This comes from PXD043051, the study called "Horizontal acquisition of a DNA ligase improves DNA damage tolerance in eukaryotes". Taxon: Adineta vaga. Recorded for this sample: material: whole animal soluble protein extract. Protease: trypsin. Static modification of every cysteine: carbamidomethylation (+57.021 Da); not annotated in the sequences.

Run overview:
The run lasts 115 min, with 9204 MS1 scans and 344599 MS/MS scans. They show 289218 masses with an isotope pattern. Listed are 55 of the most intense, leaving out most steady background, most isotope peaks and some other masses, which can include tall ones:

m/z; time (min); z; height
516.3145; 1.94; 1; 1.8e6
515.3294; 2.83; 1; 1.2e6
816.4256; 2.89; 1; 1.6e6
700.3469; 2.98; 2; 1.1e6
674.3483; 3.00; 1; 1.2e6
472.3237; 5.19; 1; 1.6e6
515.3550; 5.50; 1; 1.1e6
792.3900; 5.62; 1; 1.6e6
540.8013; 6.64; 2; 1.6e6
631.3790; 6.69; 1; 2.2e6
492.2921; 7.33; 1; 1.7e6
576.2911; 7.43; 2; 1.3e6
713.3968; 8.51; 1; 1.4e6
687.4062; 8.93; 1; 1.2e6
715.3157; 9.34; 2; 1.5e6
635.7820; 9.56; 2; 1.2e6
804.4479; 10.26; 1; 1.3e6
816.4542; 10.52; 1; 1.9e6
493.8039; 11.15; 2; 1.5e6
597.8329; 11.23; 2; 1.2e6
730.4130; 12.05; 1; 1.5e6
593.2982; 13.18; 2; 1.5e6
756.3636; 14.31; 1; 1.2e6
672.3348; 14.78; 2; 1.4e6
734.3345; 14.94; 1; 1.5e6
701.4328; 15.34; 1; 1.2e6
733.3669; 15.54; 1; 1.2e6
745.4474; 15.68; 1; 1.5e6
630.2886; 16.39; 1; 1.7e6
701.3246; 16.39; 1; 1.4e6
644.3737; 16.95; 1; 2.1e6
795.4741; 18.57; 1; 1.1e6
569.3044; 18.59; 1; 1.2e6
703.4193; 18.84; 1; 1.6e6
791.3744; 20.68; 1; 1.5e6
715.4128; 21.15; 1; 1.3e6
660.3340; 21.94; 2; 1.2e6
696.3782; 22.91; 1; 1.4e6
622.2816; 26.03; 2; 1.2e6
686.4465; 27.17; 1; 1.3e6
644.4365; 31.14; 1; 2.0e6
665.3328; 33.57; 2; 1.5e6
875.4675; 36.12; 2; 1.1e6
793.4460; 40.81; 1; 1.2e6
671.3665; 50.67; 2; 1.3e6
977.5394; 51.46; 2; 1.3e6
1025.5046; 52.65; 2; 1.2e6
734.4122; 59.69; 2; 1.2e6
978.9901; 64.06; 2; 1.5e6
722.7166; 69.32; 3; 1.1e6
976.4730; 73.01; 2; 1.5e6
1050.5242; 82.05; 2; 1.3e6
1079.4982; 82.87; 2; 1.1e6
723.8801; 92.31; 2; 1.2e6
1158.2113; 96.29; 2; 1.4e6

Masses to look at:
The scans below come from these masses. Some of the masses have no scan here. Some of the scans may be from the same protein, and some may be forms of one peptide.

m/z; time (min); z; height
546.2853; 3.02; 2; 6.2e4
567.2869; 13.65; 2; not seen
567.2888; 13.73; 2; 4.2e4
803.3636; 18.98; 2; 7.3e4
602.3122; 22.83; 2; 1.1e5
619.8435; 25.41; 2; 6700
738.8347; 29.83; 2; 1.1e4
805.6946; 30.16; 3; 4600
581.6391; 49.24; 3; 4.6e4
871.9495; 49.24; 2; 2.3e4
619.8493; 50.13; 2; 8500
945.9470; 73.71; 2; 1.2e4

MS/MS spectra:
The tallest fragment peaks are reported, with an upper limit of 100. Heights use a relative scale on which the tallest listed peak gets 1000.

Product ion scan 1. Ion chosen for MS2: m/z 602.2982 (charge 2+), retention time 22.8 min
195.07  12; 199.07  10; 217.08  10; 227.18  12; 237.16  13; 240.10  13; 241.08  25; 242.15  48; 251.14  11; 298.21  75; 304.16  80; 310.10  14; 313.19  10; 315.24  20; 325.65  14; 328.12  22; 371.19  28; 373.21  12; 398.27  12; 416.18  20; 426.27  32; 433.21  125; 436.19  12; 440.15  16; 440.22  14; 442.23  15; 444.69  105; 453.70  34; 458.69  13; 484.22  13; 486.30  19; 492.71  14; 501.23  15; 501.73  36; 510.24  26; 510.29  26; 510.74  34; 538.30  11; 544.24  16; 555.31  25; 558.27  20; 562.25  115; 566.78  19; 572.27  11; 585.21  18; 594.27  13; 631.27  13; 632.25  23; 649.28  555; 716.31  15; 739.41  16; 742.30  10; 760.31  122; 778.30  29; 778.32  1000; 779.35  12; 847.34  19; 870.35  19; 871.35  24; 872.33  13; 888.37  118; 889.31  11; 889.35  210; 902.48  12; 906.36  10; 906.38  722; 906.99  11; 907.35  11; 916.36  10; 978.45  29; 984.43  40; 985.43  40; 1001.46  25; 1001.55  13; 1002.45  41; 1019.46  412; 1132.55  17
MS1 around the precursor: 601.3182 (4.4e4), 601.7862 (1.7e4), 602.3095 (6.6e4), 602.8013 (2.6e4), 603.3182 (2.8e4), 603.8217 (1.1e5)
Putative IDs:
#1 ALLQESEEER | 99%
Source protein: a variant or close relative of dynamin GTPase (XAT740_LOCUS1673, A0A813QZF9, Adineta ricciae)
Peaks accounted for: 217.08 = int ES; 227.18 = int LL; 242.15 = int LQ; 298.21 = b3; 304.16 = y2; 371.19 = int LQE; 398.27 = a4; 416.18 = y3-NH3; 426.27 = b4; 433.21 = y3; 444.69 = y7-H2O(2+); 453.70 = y7(2+); 501.23 = y8-H2O(2+); 501.73 = y8-NH3(2+); 510.24 = y8(2+); 544.24 = y4-H2O; 555.31 = b5; 558.27 = y9-NH3(2+); 562.25 = y4; 566.78 = y9(2+); 631.27 = y5-H2O; 632.25 = y5-NH3; 649.28 = y5; 760.31 = y6-H2O; 778.32 = y6; 888.37 = y7-H2O; 889.35 = y7-NH3; 906.38 = y7; 1001.46 = y8-H2O; 1002.45 = y8-NH3; 1019.46 = y8; 1132.55 = y9

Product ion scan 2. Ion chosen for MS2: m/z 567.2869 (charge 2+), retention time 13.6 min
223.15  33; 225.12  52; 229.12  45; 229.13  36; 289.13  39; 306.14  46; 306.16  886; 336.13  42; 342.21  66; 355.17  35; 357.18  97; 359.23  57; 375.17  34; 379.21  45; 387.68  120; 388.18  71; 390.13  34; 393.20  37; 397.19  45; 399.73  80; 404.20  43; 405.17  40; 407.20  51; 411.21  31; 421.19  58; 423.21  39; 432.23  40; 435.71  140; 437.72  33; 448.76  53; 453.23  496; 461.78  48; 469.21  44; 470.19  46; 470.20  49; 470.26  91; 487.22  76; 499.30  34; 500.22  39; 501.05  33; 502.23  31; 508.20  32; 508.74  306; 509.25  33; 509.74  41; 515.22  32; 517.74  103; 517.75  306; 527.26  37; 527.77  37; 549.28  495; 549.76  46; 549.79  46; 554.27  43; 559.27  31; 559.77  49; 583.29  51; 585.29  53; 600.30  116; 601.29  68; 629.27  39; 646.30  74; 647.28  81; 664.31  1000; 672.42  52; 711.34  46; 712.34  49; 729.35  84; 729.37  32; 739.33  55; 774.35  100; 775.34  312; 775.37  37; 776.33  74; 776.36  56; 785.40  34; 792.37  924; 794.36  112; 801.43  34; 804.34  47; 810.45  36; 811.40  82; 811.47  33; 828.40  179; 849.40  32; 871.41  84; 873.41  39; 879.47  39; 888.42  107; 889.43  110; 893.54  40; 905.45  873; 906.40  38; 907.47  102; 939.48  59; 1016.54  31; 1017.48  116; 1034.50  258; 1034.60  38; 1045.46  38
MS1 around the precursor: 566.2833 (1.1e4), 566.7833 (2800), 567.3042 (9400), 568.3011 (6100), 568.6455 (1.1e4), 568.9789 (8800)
Putative IDs:
#1 VELQDKDMR | 99%
Source protein: a variant or close relative of dynamin GTPase (XAT740_LOCUS1673, A0A813QZF9, Adineta ricciae)
Peaks accounted for: 229.12 = b2; 289.13 = y2-NH3; 306.16 = y2; 342.21 = b3; 387.68 = y6-H2O(2+); 388.18 = y6-NH3(2+); 421.19 = y3; 453.23 = y7(2+); 470.26 = b4; 487.22 = int QDKD; 508.74 = y8-H2O(2+); 517.75 = y8(2+); 549.28 = y4; 585.29 = b5; 646.30 = y5-H2O; 647.28 = y5-NH3; 664.31 = y5; 774.35 = y6-H2O; 775.34 = y6-NH3; 792.37 = y6; 828.40 = b7; 888.42 = y7-NH3; 905.45 = y7; 1017.48 = y8-NH3; 1034.50 = y8

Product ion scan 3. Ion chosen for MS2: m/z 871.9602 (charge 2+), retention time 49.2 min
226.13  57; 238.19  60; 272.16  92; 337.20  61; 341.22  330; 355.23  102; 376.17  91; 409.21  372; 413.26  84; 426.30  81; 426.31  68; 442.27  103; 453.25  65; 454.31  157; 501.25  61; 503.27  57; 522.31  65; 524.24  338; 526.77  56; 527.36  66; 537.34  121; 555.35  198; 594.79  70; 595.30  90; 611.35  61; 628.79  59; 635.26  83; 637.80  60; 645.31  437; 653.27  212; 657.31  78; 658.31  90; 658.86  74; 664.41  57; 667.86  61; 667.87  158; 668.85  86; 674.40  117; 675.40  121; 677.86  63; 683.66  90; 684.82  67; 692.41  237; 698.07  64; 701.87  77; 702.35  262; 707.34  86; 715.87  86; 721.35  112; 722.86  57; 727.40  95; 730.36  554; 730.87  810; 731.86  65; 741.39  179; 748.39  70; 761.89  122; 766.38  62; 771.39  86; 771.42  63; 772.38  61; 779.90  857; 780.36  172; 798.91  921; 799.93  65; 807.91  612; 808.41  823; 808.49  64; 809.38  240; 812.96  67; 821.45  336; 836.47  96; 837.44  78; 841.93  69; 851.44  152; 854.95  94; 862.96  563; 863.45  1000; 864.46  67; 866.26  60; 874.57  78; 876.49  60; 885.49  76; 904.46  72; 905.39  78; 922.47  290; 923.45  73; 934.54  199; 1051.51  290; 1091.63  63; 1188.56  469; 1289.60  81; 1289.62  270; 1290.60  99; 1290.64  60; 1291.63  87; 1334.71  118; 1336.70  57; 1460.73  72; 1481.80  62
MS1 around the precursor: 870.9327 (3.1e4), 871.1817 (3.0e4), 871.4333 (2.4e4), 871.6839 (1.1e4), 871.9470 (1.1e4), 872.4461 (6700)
Putative IDs:
#1 ALVGLTHELREDFDK | 99%
Source protein: a variant or close relative of dynamin GTPase (XAT740_LOCUS1673, A0A813QZF9, Adineta ricciae)
Peaks accounted for: 272.16 = int GLT; 341.22 = b4; 409.21 = y3; 454.31 = b5; 524.24 = y4; 527.36 = a6; 537.34 = b6-H2O; 555.35 = b6; 594.79 = y9(2+); 635.26 = y5-H2O; 645.31 = y10(2+); 653.27 = y5; 658.86 = b12-H2O(2+); 664.41 = a7; 667.86 = b12(2+); 674.40 = b7-H2O; 692.41 = b7; 721.35 = y12-H2O(2+); 730.36 = y12(2+); 730.87 = y12(2+) 13C; 741.39 = b13(2+); 771.39 = y13-NH3(2+); 779.90 = y13(2+); 798.91 = b14(2+); 809.38 = y6; 821.45 = b8; 862.96 = precursor-H2O(2+); 863.45 = precursor-NH3(2+); 904.46 = y7-H2O; 922.47 = y7; 934.54 = b9; 1051.51 = y8; 1188.56 = y9; 1289.62 = y10; 1334.71 = b12

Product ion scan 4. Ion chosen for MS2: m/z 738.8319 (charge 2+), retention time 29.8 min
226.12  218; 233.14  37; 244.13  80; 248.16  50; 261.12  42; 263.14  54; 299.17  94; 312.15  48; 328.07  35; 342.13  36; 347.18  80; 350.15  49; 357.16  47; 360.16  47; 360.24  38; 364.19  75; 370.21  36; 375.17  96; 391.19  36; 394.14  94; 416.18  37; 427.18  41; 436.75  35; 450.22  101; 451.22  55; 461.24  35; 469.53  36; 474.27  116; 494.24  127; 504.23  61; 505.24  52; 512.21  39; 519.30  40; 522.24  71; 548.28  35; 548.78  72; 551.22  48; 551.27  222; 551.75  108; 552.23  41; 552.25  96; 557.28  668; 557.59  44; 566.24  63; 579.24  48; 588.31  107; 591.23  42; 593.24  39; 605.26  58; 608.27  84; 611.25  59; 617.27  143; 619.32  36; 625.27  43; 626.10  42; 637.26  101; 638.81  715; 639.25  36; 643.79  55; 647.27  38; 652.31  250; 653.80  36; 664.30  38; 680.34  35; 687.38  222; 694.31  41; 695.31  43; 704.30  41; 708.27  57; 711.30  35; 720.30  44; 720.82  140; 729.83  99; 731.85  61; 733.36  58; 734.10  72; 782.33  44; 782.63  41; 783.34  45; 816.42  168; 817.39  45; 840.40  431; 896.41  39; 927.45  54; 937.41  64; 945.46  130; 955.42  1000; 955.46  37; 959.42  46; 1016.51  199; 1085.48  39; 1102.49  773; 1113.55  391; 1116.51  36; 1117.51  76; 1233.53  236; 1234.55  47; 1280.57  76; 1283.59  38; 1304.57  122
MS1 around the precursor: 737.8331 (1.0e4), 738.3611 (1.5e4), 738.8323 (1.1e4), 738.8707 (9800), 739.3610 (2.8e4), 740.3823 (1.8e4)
Putative IDs: none found

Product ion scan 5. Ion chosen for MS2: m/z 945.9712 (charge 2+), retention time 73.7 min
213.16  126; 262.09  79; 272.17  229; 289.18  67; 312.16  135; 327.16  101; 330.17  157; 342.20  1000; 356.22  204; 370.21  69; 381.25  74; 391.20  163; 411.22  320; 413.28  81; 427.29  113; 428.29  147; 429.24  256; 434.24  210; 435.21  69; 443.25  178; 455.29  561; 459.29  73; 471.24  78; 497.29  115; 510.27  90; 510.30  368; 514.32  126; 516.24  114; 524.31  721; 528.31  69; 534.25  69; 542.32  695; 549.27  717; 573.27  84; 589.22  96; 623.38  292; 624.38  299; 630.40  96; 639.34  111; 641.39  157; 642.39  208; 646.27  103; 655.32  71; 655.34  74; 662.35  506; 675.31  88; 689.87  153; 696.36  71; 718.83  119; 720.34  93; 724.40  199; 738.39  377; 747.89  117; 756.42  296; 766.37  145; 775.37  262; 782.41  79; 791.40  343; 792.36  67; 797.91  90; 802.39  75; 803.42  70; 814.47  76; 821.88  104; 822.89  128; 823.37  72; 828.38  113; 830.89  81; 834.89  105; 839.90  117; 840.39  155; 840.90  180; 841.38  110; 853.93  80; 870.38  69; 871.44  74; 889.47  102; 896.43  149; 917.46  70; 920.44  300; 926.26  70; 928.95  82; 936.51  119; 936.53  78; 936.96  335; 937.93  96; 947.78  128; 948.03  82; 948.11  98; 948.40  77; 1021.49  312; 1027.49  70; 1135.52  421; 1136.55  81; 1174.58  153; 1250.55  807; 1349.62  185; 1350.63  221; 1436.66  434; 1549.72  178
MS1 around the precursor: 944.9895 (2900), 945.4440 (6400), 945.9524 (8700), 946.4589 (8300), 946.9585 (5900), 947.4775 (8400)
Putative IDs:
#1 VLELSVDNSE[Methyl]ELDTWK | 60%
Source protein: a variant or close relative of dynamin GTPase (XAT740_LOCUS1673, A0A813QZF9, Adineta ricciae), if the peptide is right
Peaks accounted for: 213.16 = b2; 312.16 = int ELS-H2O; 330.17 = int ELS; 342.20 = b3; 356.22 = int LEL; 427.29 = a4; 434.24 = y3; 443.25 = int LELS; 455.29 = b4; 514.32 = a5; 524.31 = b5-H2O; 542.32 = b5; 549.27 = y4; 623.38 = b6-H2O; 641.39 = b6; 662.35 = y5; 675.31 = y11(2+); 718.83 = y12(2+); 756.42 = b7; 766.37 = y13-H2O(2+); 775.37 = y13(2+); 791.40 = y6; 830.89 = y14-H2O(2+); 839.90 = y14(2+); 840.39 = y14(2+) 13C; 840.90 = y14(2+) 13C2; 896.43 = y15(2+); 936.96 = precursor-H2O(2+); 1021.49 = y8; 1135.52 = y9; 1250.55 = y10; 1349.62 = y11; 1350.63 = y11 13C; 1436.66 = y12; 1549.72 = y13

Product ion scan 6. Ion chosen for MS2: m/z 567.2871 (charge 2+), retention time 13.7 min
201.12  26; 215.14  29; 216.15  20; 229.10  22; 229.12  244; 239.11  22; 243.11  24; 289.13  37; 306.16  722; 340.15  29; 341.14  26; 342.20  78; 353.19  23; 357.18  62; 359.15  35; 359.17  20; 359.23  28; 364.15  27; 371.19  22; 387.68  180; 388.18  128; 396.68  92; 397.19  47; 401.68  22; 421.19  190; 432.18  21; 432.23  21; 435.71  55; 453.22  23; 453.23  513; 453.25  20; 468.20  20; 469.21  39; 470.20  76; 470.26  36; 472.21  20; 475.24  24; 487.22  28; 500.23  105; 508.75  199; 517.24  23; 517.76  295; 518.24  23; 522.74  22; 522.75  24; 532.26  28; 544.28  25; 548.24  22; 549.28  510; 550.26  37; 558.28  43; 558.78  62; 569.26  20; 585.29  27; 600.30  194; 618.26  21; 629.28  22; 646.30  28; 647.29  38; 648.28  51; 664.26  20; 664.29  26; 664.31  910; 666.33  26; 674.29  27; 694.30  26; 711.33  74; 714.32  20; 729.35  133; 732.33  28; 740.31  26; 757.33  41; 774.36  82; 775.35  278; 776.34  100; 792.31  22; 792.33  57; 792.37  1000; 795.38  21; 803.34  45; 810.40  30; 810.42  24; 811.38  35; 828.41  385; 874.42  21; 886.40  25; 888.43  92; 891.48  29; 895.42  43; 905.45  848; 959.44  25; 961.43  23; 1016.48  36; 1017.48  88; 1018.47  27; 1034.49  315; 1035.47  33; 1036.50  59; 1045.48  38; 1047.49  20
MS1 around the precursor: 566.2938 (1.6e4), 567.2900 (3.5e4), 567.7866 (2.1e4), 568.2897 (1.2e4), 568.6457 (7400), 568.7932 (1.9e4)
Same precursor as scan 2 and at about the same time. The peaks in common include that scan's y3, y4, y5, y6, y7, y7(2+), y8 and y8(2+).
Putative IDs:
#1 VELQDKDMR | 99%
Source protein: a variant or close relative of dynamin GTPase (XAT740_LOCUS1673, A0A813QZF9, Adineta ricciae)
Peaks accounted for: 201.12 = a2; 229.12 = b2; 289.13 = y2-NH3; 306.16 = y2; 342.20 = b3; 357.18 = int LQD; 359.15 = int DKD; 371.19 = int ELQ; 387.68 = y6-H2O(2+); 388.18 = y6-NH3(2+); 396.68 = y6(2+); 421.19 = y3; 453.23 = y7(2+); 470.26 = b4; 487.22 = int QDKD; 508.75 = y8-H2O(2+); 517.76 = y8(2+); 532.26 = y4-NH3; 549.28 = y4; 558.28 = precursor-H2O(2+); 558.78 = precursor-NH3(2+); 585.29 = b5; 646.30 = y5-H2O; 647.29 = y5-NH3; 664.31 = y5; 774.36 = y6-H2O; 775.35 = y6-NH3; 792.37 = y6; 810.40 = b7-H2O; 811.38 = b7-NH3; 828.41 = b7; 888.43 = y7-NH3; 905.45 = y7; 959.44 = b8; 1016.48 = y8-H2O; 1034.49 = y8

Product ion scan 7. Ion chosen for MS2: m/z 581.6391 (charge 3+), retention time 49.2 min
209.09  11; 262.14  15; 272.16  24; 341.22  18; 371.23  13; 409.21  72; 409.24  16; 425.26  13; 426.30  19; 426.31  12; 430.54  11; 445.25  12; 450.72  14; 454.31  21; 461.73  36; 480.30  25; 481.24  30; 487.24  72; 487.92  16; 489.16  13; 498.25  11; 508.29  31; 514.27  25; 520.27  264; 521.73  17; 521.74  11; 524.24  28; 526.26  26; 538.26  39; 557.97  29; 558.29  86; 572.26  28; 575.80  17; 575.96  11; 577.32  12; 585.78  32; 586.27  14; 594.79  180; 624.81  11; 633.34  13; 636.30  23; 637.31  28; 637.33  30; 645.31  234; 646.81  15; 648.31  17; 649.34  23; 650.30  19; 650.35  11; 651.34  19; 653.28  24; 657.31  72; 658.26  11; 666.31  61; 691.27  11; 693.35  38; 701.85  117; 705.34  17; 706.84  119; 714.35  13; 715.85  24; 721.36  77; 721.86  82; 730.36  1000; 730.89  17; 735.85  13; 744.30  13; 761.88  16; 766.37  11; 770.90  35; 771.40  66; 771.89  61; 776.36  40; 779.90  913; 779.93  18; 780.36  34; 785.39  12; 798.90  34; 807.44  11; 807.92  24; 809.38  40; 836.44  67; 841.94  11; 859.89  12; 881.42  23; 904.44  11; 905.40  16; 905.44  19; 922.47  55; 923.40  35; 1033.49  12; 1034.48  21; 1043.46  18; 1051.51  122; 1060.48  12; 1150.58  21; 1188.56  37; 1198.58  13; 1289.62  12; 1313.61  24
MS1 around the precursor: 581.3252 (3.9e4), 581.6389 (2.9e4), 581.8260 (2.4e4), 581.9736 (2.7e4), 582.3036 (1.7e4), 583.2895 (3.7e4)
Same neutral mass as scan 3, at another charge and at about the same time. Recurring here: scan 3's y7, y8, y9, y9(2+), y10, y10(2+), y12(2+) and y13(2+).
Putative IDs:
#1 ALVGLTHELREDFDK | 99%
Source protein: a variant or close relative of dynamin GTPase (XAT740_LOCUS1673, A0A813QZF9, Adineta ricciae)
Peaks accounted for: 262.14 = y2; 272.16 = int GLT; 341.22 = b4; 409.21 = y3; 454.31 = b5; 461.73 = y7(2+); 481.24 = int LTHE; 487.24 = y12(3+); 520.27 = y13(3+); 524.24 = y4; 526.26 = y8(2+); 575.96 = precursor-NH3(3+); 585.78 = y9-H2O(2+); 586.27 = y9-NH3(2+); 594.79 = y9(2+); 636.30 = y10-H2O(2+); 645.31 = y10(2+); 653.28 = y5; 693.35 = y11-NH3(2+); 701.85 = y11(2+); 721.36 = y12-H2O(2+); 721.86 = y12-NH3(2+); 730.36 = y12(2+); 770.90 = y13-H2O(2+); 779.90 = y13(2+); 798.90 = b14(2+); 809.38 = y6; 836.44 = y14(2+); 904.44 = y7-H2O; 905.44 = y7-NH3; 922.47 = y7; 1033.49 = y8-H2O; 1034.48 = y8-NH3; 1051.51 = y8; 1188.56 = y9; 1289.62 = y10

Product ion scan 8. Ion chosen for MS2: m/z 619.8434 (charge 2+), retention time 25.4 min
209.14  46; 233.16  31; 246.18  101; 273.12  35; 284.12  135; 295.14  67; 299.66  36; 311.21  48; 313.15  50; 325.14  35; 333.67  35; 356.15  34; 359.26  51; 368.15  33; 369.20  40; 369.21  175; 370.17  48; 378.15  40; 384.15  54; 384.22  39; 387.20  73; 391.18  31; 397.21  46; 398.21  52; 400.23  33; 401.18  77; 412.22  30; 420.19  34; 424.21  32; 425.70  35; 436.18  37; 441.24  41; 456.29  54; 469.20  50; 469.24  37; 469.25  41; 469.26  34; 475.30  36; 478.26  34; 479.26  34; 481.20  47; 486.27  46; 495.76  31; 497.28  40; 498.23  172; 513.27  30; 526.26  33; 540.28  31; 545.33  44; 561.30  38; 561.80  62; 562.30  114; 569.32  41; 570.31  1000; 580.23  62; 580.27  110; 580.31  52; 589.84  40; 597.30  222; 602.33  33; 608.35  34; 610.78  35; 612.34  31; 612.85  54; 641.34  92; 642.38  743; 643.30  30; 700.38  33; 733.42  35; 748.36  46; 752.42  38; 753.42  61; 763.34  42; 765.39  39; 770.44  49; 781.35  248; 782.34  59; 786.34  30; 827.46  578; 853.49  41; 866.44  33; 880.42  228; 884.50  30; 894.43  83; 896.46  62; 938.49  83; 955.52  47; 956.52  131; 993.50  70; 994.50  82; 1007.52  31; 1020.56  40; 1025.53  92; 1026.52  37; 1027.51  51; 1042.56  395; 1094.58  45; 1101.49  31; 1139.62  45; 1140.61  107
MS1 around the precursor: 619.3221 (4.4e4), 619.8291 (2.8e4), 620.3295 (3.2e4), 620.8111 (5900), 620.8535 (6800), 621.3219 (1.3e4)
Putative IDs:
#1 VPSQGQPADIVK | 99%
Source protein: a variant or close relative of dynamin GTPase (XAT740_LOCUS1673, A0A813QZF9, Adineta ricciae)
Peaks accounted for: 246.18 = y2; 273.12 = int SQG; 284.12 = int PAD; 295.14 = int PSQ-H2O; 313.15 = int PSQ; 359.26 = y3; 370.17 = int PSQG; 384.22 = a4; 397.21 = int PADI; 412.22 = b4; 456.29 = y4-H2O; 469.24 = b5; 469.26 = y9-H2O(2+); 478.26 = y9(2+); 498.23 = int PSQGQ; 513.27 = y10-NH3(2+); 545.33 = y5; 561.30 = y11-H2O(2+); 561.80 = y11-NH3(2+); 570.31 = y11(2+); 580.27 = b6-NH3; 597.30 = b6; 642.38 = y6; 748.36 = b8-NH3; 752.42 = y7-H2O; 753.42 = y7-NH3; 765.39 = b8; 770.44 = y7; 827.46 = y8; 880.42 = b9; 938.49 = y9-NH3; 955.52 = y9; 993.50 = b10; 994.50 = b10 13C; 1025.53 = y10-NH3; 1042.56 = y10; 1139.62 = y11

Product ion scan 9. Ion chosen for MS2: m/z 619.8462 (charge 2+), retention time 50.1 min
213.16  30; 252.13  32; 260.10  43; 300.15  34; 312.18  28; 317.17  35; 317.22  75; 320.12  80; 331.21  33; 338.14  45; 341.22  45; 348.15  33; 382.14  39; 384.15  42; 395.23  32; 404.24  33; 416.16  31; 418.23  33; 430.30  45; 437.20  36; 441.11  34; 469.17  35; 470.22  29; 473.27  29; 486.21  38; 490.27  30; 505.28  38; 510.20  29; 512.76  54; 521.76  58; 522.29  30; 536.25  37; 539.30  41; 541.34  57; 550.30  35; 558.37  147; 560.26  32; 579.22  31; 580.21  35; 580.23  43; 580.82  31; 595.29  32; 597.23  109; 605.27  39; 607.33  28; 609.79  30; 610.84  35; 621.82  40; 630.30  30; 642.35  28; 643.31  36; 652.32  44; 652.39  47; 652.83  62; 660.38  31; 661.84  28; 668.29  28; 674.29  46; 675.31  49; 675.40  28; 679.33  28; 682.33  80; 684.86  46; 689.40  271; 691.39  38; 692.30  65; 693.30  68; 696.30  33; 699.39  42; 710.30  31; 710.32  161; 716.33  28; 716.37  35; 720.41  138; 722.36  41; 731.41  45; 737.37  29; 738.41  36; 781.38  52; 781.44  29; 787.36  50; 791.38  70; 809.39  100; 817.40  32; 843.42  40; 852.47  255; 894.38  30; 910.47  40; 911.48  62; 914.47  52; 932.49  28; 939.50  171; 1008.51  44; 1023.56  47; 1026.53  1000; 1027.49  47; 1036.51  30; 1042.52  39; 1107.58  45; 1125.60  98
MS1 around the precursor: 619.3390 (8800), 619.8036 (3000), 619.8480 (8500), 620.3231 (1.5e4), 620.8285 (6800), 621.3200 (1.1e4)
Putative IDs:
#1 LVSSYMQIVAK | 99%
Source protein: a variant or close relative of dynamin GTPase (XAT740_LOCUS1673, A0A813QZF9, Adineta ricciae)
Peaks accounted for: 213.16 = b2; 317.22 = y3; 320.12 = int SSY-H2O; 338.14 = int SSY; 382.14 = int SYM; 430.30 = y4; 437.20 = int VSSY; 522.29 = a5; 541.34 = y5-NH3; 550.30 = b5; 558.37 = y5; 610.84 = precursor-H2O(2+); 689.40 = y6; 791.38 = b7-H2O; 809.39 = b7; 852.47 = y7; 939.50 = y8; 1008.51 = y9-H2O; 1026.53 = y9; 1107.58 = y10-H2O; 1125.60 = y10

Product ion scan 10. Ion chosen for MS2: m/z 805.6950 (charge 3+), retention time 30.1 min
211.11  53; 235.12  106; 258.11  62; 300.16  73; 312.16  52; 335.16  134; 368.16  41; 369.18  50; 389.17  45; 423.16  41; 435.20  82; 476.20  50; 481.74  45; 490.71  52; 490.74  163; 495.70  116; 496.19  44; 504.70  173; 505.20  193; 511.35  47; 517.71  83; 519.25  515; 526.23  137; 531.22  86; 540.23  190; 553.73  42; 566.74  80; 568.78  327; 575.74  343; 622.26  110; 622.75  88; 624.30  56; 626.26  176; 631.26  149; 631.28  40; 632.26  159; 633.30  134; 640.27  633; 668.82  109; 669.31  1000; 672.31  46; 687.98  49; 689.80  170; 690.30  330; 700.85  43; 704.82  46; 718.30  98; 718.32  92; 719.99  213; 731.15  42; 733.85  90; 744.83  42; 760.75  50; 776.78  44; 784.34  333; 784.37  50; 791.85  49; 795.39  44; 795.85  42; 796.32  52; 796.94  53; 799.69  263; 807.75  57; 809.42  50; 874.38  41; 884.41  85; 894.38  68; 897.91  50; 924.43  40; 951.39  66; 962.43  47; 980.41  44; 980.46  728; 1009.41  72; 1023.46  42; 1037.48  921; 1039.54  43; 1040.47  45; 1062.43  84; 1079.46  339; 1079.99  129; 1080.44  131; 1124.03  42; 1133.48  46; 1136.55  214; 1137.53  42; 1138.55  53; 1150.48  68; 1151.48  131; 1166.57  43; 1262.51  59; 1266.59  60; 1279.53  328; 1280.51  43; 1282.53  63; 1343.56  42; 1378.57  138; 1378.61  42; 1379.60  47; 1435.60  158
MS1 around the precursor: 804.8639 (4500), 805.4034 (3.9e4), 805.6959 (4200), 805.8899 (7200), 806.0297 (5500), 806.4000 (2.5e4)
Putative IDs:
#1 EQP[Oxidation]PEDPQAAAEVGPVDPHMER | 10%
#2 EQPP[Oxidation]EDPQAAAEVGPVDPHMER | 10%
#3 EQPPEDP[Oxidation]QAAAEVGPVDPHMER | 10%
Source protein: a variant or close relative of dynamin GTPase (XAT740_LOCUS1673, A0A813QZF9, Adineta ricciae), if the peptide is right
Peaks accounted for, assuming the first: 211.11 = int P[Oxidation]P; 235.12 = int PH; 258.11 = b2; 300.16 = int AEV; 312.16 = int PVD; 335.16 = y5(2+); 369.18 = int GPVD; 435.20 = y3; 481.74 = y8-H2O(2+); 490.74 = y8(2+); 519.25 = y9(2+); 568.78 = y10(2+); 624.30 = y11-H2O(2+); 633.30 = y11(2+); 668.82 = y12(2+); 669.31 = y5; 784.34 = y6; 799.69 = precursor-H2O(3+); 980.46 = y8; 1037.48 = y9; 1062.43 = b10-NH3; 1079.46 = b10; 1133.48 = b11-NH3; 1136.55 = y10; 1262.51 = b12-NH3; 1279.53 = b12; 1378.61 = b13

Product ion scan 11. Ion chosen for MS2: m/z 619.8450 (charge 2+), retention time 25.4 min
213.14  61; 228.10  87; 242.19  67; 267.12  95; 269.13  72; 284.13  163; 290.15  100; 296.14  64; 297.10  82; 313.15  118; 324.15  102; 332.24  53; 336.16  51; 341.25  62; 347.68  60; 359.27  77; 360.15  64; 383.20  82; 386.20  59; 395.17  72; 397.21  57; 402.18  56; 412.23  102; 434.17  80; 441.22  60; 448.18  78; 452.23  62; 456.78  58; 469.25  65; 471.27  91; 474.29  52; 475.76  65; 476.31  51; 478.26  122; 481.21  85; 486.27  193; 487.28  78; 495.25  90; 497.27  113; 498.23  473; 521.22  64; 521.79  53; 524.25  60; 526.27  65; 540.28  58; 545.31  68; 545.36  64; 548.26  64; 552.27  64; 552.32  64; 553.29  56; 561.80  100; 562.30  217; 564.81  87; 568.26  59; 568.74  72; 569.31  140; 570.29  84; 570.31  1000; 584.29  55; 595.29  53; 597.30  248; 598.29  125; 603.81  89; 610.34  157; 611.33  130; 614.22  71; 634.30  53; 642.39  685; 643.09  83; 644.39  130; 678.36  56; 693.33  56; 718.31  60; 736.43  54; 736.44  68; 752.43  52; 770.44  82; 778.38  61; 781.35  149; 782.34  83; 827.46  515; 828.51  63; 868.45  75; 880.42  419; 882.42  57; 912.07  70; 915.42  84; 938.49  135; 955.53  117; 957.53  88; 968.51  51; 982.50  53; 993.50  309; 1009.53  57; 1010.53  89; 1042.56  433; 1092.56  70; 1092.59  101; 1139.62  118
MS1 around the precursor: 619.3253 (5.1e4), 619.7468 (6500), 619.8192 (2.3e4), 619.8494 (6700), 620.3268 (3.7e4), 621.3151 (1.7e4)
The same precursor as scan 8 and at about the same time. The peaks in common include scan 8's y6, y7, y8, y9, y9(2+), y10, y11 and y11(2+).
Putative IDs:
#1 VPSQGQPADIVK | 99%
Source protein: a variant or close relative of dynamin GTPase (XAT740_LOCUS1673, A0A813QZF9, Adineta ricciae)
Peaks accounted for: 284.13 = int PAD; 313.15 = int PSQ; 359.27 = y3; 412.23 = b4; 469.25 = b5; 474.29 = y4; 478.26 = y9(2+); 498.23 = int PSQGQ; 521.79 = y10(2+); 561.80 = y11-NH3(2+); 569.31 = a6; 570.31 = y11(2+); 595.29 = int PSQGQP; 597.30 = b6; 611.33 = precursor-NH3(2+); 642.39 = y6; 752.43 = y7-H2O; 770.44 = y7; 827.46 = y8; 880.42 = b9; 938.49 = y9-NH3; 955.53 = y9; 993.50 = b10; 1042.56 = y10; 1092.56 = b11; 1139.62 = y11

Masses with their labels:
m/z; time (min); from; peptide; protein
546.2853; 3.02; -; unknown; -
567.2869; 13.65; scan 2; VELQDKDMR; a variant or close relative of dynamin GTPase (A0A813QZF9)
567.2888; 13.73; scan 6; VELQDKDMR; a variant or close relative of dynamin GTPase (A0A813QZF9)
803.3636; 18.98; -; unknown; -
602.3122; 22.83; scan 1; ALLQESEEER; a variant or close relative of dynamin GTPase (A0A813QZF9)
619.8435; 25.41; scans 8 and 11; VPSQGQPADIVK; a variant or close relative of dynamin GTPase (A0A813QZF9)
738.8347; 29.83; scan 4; unknown; -
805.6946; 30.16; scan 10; EQP[Oxidation]PEDPQAAAEVGPVDPHMER (only a guess); a variant or close relative of dynamin GTPase (A0A813QZF9), if the peptide is right
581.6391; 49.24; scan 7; ALVGLTHELREDFDK; a variant or close relative of dynamin GTPase (A0A813QZF9)
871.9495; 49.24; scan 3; ALVGLTHELREDFDK; a variant or close relative of dynamin GTPase (A0A813QZF9)
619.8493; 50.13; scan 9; LVSSYMQIVAK; a variant or close relative of dynamin GTPase (A0A813QZF9)
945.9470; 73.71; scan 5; VLELSVDNSE[Methyl]ELDTWK (uncertain); a variant or close relative of dynamin GTPase (A0A813QZF9), if the peptide is right

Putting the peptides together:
- Scans 1, 2, 3, 6, 7, 8, 9 and 11: 5 peptides of dynamin GTPase (XAT740_LOCUS1673, A0A813QZF9, Adineta ricciae) or of its close relatives. Scans 5 and 10 may belong here too.